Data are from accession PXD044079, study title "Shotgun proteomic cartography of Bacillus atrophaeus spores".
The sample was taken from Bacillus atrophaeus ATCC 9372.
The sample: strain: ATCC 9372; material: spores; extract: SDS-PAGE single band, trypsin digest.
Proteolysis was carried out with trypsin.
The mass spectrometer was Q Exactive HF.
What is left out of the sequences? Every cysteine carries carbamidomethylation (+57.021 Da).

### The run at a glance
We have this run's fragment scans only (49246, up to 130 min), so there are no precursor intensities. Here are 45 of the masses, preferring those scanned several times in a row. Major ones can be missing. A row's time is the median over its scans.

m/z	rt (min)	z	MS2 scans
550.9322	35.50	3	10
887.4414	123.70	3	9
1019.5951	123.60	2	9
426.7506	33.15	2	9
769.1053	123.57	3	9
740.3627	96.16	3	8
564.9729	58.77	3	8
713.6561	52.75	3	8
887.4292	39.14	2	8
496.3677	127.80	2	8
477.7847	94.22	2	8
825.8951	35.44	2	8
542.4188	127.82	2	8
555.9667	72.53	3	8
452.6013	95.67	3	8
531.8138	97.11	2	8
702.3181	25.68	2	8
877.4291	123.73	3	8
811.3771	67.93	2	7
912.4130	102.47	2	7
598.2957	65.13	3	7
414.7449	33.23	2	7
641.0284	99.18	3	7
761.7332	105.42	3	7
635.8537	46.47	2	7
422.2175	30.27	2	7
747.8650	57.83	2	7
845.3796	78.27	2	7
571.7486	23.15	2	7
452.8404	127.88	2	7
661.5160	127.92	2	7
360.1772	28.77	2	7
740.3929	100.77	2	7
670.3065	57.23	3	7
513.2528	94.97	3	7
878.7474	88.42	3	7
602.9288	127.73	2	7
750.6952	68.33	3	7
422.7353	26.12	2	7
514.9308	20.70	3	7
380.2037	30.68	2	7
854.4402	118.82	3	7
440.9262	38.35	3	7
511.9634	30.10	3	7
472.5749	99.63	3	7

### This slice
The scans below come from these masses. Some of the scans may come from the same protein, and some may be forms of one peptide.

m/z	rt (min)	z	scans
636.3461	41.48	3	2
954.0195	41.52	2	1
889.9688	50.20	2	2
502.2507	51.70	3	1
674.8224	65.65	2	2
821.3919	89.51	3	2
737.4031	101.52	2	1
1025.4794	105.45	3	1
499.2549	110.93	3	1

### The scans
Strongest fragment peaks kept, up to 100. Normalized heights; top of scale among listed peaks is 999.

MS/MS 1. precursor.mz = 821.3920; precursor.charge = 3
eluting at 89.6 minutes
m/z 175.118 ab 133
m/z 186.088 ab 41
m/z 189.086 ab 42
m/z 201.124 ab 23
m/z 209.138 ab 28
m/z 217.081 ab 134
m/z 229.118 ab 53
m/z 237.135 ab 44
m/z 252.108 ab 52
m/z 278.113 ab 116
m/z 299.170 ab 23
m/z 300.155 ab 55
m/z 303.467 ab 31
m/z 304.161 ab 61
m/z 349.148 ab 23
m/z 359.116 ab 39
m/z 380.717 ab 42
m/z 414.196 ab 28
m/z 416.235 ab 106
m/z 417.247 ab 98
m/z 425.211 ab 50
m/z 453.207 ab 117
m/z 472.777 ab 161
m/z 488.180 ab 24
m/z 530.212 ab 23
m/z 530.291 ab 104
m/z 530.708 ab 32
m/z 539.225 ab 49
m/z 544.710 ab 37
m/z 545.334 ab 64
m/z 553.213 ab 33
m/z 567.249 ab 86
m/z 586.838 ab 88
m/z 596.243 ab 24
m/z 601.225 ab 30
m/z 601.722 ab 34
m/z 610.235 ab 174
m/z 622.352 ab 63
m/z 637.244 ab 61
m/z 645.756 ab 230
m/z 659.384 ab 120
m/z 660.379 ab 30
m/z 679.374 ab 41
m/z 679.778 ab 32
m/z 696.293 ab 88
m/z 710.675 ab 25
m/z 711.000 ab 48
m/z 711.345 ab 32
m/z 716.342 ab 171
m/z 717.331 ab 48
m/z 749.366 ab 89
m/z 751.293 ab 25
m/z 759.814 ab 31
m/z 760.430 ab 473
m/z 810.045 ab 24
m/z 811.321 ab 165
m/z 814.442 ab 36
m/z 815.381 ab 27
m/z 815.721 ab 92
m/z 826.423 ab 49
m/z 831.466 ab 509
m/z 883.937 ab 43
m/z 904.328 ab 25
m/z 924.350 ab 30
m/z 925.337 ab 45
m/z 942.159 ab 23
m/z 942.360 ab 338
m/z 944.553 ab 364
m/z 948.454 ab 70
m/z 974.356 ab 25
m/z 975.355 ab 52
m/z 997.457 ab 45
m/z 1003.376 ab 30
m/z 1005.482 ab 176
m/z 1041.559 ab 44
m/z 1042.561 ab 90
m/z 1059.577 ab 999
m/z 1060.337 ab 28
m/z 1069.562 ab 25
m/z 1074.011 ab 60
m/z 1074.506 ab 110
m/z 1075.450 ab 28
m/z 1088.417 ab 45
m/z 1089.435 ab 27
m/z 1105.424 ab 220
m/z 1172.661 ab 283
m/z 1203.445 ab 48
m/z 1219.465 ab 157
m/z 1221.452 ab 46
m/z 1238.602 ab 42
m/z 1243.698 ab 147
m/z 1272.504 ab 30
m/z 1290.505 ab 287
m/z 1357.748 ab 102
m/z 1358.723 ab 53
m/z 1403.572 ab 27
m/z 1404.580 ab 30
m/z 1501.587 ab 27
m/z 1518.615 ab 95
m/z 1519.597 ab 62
Labelled peaks: y1 175.118, y2 304.161, y3 417.247, y4 545.334, y5 659.384, y6 760.430, y6(2+) 380.717, y7 831.466, y7(2+) 416.235, y8 944.553, y8(2+) 472.777, y9 1059.577, y9(2+) 530.291, y10 1172.661, y10(2+) 586.838, y11 1243.698, y11(2+) 622.352, y12 1357.748, y12(2+) 679.374, y14(2+) 826.423, y15(2+) 883.937, y16(2+) 948.454, y17(2+) 1005.482, y18(2+) 1074.011, y18(3+) 716.342, y19(3+) 749.366, b2 217.081, b4 453.207, b5 567.249, b6 696.293, b7 811.321, b8 942.360, b9 1105.424, b9(2+) 553.213, b10 1219.465, b10(2+) 610.235, b11 1290.505, b11(2+) 645.756, b12 1403.572, b13 1518.615, b13(2+) 759.814, y7-17 814.442, y9-18 1041.559, y9-17 1042.561, b8-18 924.350, b8-17 925.337, b10-18(2+) 601.225, b10-17(2+) 601.722, b11-18 1272.504, b11-17(2+) 637.244, b13-17 1501.587, b13-17(2+) 751.293, a2 189.086, a4 425.211, precursor-18(3+) 815.381, precursor-17(3+) 815.721, internal NA 186.088, internal EV-28 201.124, internal VH-28 209.138, internal EV 229.118, internal VH 237.135, internal HN 252.108, internal YN 278.113, internal NAI 299.170, internal AID 300.155, internal YNA 349.148, internal NED 359.116, internal NAID 414.196, y18(2+) isotope 1074.506, b12 isotope 1404.580
Match: SEVHNEDMYNAIDLATNKLER [99%]
Protein: Ribosome hibernation promoting factor (hpf, A0ABM5M1D2)

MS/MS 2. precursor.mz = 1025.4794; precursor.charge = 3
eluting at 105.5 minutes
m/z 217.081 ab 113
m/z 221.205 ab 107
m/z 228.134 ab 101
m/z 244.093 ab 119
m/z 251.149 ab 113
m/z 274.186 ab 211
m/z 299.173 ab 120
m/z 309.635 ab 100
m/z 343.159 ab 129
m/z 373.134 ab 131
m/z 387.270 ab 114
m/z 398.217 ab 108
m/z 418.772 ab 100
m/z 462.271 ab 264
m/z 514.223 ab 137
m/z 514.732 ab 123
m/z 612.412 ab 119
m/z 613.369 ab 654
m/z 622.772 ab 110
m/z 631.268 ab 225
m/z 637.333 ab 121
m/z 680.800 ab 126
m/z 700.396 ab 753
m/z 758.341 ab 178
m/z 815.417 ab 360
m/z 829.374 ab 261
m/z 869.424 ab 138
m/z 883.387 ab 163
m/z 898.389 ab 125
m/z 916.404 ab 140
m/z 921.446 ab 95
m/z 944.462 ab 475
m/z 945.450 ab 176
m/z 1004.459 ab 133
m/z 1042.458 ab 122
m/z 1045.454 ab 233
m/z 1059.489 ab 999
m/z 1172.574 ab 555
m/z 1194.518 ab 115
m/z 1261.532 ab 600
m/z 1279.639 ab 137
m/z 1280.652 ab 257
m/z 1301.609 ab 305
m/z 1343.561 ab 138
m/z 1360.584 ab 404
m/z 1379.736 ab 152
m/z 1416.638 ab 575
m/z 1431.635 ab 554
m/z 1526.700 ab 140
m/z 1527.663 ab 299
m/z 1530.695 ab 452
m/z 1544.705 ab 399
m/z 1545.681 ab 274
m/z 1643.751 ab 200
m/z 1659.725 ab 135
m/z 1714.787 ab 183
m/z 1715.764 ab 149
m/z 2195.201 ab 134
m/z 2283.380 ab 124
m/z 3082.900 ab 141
Labelled peaks: y2 274.186, y3 387.270, y5 613.369, y6 700.396, y7 815.417, y8 944.462, y9 1059.489, y10 1172.574, y11 1301.609, y12 1416.638, y13 1544.705, y14 1643.751, y15 1714.787, b2 251.149, b3 398.217, b7 758.341, b8 829.374, b9 916.404, b10 1045.454, b12 1261.532, b12(2+) 631.268, b13 1360.584, b13(2+) 680.800, b14 1431.635, b15 1530.695, y9-17 1042.458, y13-18 1526.700, y13-17 1527.663, b9-18 898.389, b10-18(2+) 514.223, b13-17 1343.561, internal TN[+0.9840] 217.081, internal VQ 228.134, internal QD 244.093, internal VQD 343.159, internal QDE 373.134
Match: HLFTN[+0.9840]GSASETDVAVQDEIDEDSPEIVR [95%]
Protein: Ribosome hibernation promoting factor (hpf, A0ABM5M1D2)

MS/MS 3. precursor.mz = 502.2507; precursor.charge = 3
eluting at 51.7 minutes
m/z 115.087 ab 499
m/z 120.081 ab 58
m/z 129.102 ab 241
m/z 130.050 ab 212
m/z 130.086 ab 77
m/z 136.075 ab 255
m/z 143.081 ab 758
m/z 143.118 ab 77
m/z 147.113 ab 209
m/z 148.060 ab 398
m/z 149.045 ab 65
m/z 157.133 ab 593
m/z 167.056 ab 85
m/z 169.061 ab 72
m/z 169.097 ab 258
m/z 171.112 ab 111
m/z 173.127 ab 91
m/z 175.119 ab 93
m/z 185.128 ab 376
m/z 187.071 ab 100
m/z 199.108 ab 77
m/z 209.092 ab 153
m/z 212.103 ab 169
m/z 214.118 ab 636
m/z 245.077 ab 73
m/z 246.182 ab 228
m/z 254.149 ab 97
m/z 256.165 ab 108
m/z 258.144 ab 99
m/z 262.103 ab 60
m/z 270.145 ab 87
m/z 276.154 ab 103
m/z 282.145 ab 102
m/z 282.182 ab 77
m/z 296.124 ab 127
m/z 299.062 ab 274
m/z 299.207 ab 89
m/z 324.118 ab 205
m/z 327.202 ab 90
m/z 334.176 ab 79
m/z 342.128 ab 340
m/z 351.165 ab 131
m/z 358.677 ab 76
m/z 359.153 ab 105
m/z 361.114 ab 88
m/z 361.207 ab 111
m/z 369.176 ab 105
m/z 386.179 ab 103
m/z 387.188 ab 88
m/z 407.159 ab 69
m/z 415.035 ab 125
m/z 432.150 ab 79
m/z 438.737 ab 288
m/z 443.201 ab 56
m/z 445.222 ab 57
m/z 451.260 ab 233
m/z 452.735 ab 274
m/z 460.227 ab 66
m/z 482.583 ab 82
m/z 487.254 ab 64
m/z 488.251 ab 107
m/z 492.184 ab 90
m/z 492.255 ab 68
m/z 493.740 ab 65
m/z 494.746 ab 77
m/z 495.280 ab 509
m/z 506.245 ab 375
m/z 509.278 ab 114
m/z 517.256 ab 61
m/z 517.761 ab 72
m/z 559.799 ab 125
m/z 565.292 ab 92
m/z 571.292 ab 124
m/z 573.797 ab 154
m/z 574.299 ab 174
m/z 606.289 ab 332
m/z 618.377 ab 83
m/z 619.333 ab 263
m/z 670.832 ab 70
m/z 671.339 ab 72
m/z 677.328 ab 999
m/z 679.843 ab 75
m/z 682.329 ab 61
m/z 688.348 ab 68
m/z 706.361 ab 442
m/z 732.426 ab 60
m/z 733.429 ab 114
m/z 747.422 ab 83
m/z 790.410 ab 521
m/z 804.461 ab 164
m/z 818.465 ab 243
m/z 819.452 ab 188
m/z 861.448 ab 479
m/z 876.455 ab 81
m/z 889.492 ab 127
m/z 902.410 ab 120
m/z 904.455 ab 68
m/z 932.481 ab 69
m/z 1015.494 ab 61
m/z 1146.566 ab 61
Labelled peaks: y1 148.060, y2 262.103, y3 359.153, b3 386.179, b4 443.201, b5 571.292, b8 904.455, b8(2+) 452.735, b9(2+) 509.278, b10(2+) 573.797, y1-18 130.050, y2-17 245.077, y3-17 342.128, b6-18(2+) 358.677, b7-18(2+) 387.188, b10-17(2+) 565.292, b12-17(2+) 670.832, immonium Y 136.075, b10(2+) isotope 574.299, b12-17(2+) isotope 671.339
Match: RNDGKYGLIEPNE [99%]
Protein: Ribosome hibernation promoting factor (hpf, A0ABM5M1D2)
Looks chimeric with: IAAEGSTLIK, charge 2, m/z 501.80; its peaks: y1 147.113, b2 185.128, b3 256.165, y6 618.377, y7 747.422, y8 818.465, y9 889.492

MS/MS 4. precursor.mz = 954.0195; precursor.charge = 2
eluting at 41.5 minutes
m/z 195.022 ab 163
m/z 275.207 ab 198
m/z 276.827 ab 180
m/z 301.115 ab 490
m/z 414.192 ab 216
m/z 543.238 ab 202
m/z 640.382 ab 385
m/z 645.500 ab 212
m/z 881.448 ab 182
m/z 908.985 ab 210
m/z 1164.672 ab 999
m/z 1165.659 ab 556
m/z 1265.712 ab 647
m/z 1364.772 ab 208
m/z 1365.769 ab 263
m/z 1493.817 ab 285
Labelled peaks: y2 275.207, y5 640.382, y10 1164.672, y11 1265.712, y12 1364.772, y13 1493.817, b3 301.115, b4 414.192, b5 543.238, y12 isotope 1365.769
Match: GENIEVTPALKDHVEKK [90%]
Protein: Ribosome hibernation promoting factor (hpf, A0ABM5M1D2)

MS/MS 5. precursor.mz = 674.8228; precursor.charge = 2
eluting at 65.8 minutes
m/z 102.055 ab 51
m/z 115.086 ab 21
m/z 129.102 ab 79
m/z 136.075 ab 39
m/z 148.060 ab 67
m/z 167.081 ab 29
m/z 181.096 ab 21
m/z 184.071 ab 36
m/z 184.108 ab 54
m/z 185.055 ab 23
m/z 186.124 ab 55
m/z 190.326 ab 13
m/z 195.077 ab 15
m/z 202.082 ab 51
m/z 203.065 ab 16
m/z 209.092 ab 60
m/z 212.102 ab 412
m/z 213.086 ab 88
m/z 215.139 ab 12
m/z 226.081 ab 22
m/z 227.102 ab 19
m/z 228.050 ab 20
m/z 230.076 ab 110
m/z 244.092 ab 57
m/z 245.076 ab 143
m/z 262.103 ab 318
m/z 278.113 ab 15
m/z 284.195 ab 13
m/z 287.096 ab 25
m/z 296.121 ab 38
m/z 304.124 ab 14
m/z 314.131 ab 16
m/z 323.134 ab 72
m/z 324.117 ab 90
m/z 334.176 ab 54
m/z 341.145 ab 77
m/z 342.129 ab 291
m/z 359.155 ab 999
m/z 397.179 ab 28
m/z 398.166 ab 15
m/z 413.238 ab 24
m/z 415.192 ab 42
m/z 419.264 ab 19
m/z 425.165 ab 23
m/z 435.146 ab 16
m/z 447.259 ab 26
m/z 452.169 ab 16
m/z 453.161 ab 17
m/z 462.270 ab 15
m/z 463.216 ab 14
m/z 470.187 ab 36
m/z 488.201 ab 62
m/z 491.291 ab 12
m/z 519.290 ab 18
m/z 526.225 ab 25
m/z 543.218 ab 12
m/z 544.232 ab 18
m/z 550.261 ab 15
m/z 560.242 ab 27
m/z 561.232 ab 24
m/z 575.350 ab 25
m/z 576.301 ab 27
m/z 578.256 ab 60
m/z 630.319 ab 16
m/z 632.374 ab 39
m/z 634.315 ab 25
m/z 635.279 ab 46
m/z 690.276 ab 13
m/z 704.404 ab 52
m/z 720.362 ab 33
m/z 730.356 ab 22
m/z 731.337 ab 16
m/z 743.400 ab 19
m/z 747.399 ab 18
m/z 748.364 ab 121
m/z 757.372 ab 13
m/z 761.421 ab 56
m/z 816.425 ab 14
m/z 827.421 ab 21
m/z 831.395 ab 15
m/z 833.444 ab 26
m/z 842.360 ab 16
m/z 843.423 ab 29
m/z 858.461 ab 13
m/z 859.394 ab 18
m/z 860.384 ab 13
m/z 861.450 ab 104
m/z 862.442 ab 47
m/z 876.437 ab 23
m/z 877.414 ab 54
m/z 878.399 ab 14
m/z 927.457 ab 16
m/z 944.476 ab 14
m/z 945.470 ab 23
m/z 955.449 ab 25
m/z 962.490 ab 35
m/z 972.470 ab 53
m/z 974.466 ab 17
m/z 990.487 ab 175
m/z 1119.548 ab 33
Relative to scan 3, this peptide measures about 156.10 Da lighter. Shared peaks include that scan's y1, y2 and y3. Shifted by that mass: scan 3's b3 to 230.076 (b2 here), b4 to 287.096 (b3 here), b5 to 415.192 (b4 here), b8 to 748.364 (b7 here).
Labelled peaks: y1 148.060, y2 262.103, y3 359.155, y4 488.201, b2 230.076, b3 287.096, b4 415.192, b5 578.256, b6 635.279, b7 748.364, b8 861.450, b9 990.487, y2-18 244.092, y2-17 245.076, y3-18 341.145, y3-17 342.129, y4-18 470.187, b4-18 397.179, b4-17 398.166, b5-18 560.242, b5-17 561.232, b7-18 730.356, b7-17 731.337, b9-18 972.470, a2 202.082, a5 550.261, a7 720.362, a8 833.444, a9 962.490, internal PN-28 184.108, internal GK 186.124, internal EP-18 209.092, internal PN 212.102, internal EP 227.102, internal GLI 284.195, internal YGL 334.176, internal GLIE 413.238, internal YGLI 447.259, internal KYGL 462.270, immonium E 102.055, immonium Y 136.075
Match: NDGKYGLIEPNE [99%]
Protein: Ribosome hibernation promoting factor (hpf, A0ABM5M1D2)

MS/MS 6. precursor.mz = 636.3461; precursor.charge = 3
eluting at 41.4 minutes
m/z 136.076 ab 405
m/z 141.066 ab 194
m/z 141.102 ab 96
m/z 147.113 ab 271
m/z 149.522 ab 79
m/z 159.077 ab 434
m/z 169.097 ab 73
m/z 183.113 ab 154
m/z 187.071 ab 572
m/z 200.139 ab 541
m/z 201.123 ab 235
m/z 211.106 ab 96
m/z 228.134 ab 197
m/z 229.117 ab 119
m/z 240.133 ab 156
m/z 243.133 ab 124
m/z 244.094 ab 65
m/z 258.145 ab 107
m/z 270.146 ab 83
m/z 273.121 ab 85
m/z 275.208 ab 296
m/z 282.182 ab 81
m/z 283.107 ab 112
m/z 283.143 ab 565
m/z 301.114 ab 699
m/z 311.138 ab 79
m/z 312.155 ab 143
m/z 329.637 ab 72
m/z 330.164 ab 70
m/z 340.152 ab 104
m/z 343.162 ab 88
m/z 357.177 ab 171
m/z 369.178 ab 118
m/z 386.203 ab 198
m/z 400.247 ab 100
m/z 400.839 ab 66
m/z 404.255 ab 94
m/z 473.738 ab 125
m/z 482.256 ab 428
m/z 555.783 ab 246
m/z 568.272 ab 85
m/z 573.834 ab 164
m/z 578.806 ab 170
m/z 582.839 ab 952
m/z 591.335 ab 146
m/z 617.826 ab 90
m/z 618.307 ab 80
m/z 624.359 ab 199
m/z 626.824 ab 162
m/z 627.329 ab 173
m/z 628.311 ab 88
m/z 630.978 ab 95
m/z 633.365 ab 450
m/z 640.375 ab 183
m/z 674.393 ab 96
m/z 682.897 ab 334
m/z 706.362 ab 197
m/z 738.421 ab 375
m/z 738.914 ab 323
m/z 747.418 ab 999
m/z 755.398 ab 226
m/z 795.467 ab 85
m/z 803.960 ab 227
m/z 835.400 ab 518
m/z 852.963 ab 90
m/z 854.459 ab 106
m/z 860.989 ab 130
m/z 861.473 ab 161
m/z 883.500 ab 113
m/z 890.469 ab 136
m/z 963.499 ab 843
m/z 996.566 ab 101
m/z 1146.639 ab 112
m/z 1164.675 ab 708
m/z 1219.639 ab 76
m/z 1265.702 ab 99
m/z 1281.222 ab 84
The same neutral mass as scan 4, in a different charge state and at about the same time. Recurring here: scan 4's b3, y2, y5, y10 and y11.
Labelled peaks: y1 147.113, y2 275.208, y3 404.255, y5 640.375, y6 755.398, y7 883.500, y10 1164.675, y10(2+) 582.839, y11 1265.702, y11(2+) 633.365, y12(2+) 682.897, y13(2+) 747.418, y14(2+) 803.960, y15(2+) 860.989, b2 187.071, b3 301.114, y10-18(2+) 573.834, y11-18(2+) 624.359, y12-17(2+) 674.393, y13-18(2+) 738.421, y13-17(2+) 738.914, b3-18 283.107, a2 159.077, a3 273.121, internal PA-28 141.102, internal PA 169.097, internal VT-18 183.113, internal NI-28 200.139, internal VT 201.123, internal EV-18 211.106, internal NI 228.134, internal EV 229.117, internal EK-18 240.133, internal IE 243.133, internal EN 244.094, internal EK 258.145, internal TPA 270.146, internal PAL 282.182, internal EVT-18 312.155, internal EVT 330.164, internal ENI 357.177
Match: GENIEVTPALKDHVEKK [99%]
Protein: Ribosome hibernation promoting factor (hpf, A0ABM5M1D2)
Looks chimeric with: YFKEDITTEK, charge 2, m/z 637.32; its peaks: b2 311.138, b4 568.272, y5 591.335, y6 706.362, y7 835.400, y8 963.499

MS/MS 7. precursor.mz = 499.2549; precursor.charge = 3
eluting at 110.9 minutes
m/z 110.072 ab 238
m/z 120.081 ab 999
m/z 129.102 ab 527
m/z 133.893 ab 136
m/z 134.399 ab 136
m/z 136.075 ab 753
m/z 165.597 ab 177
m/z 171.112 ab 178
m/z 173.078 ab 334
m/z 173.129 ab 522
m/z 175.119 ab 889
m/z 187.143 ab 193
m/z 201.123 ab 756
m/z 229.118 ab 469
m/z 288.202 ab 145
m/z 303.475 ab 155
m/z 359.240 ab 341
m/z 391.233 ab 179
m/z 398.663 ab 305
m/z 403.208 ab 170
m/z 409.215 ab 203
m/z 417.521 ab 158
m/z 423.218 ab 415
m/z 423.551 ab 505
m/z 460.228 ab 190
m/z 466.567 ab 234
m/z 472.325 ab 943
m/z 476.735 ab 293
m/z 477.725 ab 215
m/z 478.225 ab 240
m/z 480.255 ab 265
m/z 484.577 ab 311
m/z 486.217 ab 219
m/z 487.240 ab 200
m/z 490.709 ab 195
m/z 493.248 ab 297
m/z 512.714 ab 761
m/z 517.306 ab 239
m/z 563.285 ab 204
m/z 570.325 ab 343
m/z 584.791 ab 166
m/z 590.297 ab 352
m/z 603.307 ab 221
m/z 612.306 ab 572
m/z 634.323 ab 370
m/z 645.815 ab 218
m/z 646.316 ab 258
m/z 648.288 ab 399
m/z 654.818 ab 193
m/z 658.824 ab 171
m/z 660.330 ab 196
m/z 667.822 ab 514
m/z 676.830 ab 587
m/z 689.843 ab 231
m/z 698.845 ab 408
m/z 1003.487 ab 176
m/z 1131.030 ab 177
Labelled peaks: y1 175.119, y2 288.202, y3 359.240, y4 472.325, y8(2+) 477.725, y10(2+) 584.791, y11(2+) 634.323, y11(3+) 423.218, y12(2+) 698.845, b2 229.118, y12-18(2+) 689.843, a2 201.123, precursor-18(3+) 493.248, y11(3+) isotope 423.551, y8(2+) isotope 478.225
Match: VEVTIPMTDLALR and a calcium ion in place of two protons (+37.947 Da), position not fixed by the fragments [90%]
Protein: Ribosome hibernation promoting factor (hpf, A0ABM5M1D2)

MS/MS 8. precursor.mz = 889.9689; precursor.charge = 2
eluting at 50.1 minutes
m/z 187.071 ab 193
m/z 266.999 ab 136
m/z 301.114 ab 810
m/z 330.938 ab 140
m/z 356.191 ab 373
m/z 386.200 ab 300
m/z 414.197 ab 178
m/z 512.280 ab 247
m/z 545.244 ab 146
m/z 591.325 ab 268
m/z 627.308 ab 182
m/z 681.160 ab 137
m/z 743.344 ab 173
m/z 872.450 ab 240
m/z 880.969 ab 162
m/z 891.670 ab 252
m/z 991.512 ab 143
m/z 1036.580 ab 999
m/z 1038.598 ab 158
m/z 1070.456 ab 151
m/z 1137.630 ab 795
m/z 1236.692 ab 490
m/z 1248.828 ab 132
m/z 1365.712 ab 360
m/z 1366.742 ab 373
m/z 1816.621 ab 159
Compared with scan 6, this peptide measures about 128.09 Da lighter. Recurring here: scan 6's b2 and b3. Moved by the same mass: that scan's y5 to 512.280 (y4 here), y6 to 627.308 (y5 here), y10 to 1036.580 (y9 here), y11 to 1137.630 (y10 here).
Labelled peaks: y4 512.280, y5 627.308, y9 1036.580, y10 1137.630, y11 1236.692, b2 187.071, b3 301.114, b4 414.197, b7 743.344, a4 386.200, precursor-18(2+) 880.969
Match: GENIEVTPALKDHVEK [99%]
Protein: Ribosome hibernation promoting factor (hpf, A0ABM5M1D2)

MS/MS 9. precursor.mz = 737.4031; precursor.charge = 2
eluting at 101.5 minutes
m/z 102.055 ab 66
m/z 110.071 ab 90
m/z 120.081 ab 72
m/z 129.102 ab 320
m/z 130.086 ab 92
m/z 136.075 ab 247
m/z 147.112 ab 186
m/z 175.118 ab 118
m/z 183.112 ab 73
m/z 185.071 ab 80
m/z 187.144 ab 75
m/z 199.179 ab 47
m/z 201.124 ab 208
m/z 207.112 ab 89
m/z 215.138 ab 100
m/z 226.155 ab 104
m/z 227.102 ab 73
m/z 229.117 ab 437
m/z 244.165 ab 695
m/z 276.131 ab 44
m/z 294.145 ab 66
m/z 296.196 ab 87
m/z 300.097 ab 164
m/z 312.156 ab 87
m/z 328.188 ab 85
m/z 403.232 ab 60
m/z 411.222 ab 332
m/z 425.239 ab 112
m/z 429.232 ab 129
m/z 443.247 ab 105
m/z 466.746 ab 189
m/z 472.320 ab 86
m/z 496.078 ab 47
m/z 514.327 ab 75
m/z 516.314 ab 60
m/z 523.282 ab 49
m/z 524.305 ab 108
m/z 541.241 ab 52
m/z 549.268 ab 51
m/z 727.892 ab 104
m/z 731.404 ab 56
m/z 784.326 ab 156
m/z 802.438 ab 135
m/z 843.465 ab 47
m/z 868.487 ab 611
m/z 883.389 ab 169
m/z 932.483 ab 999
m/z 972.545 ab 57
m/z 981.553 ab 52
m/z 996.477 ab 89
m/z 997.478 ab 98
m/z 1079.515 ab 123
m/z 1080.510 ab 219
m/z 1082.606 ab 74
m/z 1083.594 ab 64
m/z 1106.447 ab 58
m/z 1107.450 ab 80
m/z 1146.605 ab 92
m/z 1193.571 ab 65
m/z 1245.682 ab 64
Compared with scan 7, the neutral mass is about 21.95 Da lighter. Shared peaks include scan 7's b2, y1 and y4. Moved by the same mass, divided by the ion's charge: scan 7's y8(2+) to 466.746.
Labelled peaks: y1 175.118, y4 472.320, y8 932.483, y8(2+) 466.746, y9(2+) 523.282, y10 1146.605, y11 1245.682, b2 229.117, b3 328.188, b4 429.232, y8-64 868.487, b4-18 411.222, b5-18 524.305, a2 201.124, internal EVTI 443.247, immonium E 102.055
Match: VEVTIPM[+15.9949]TDLALR [99%]
Protein: Ribosome hibernation promoting factor (hpf, A0ABM5M1D2)

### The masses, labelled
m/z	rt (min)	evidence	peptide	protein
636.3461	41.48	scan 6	GENIEVTPALKDHVEKK	hpf
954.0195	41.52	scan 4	GENIEVTPALKDHVEKK	hpf
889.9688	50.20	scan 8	GENIEVTPALKDHVEK	hpf
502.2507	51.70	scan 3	RNDGKYGLIEPNE	hpf
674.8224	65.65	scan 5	NDGKYGLIEPNE	hpf
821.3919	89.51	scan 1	SEVHNEDMYNAIDLATNKLER	hpf
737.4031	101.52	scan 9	VEVTIPM[+15.9949]TDLALR	hpf
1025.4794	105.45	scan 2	HLFTN[+0.9840]GSASETDVAVQDEIDEDSPEIVR	hpf
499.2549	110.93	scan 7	VEVTIPMTDLALR and a calcium ion in place of two protons (+37.947 Da), position not fixed by the fragments	hpf

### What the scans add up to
- Scans 1, 2, 3, 4, 5, 6, 7, 8 and 9: 7 peptides of Ribosome hibernation promoting factor (hpf, A0ABM5M1D2). These scans cover residues 7-23, 53-86, 107-134 and 176-188 of its 188 residues.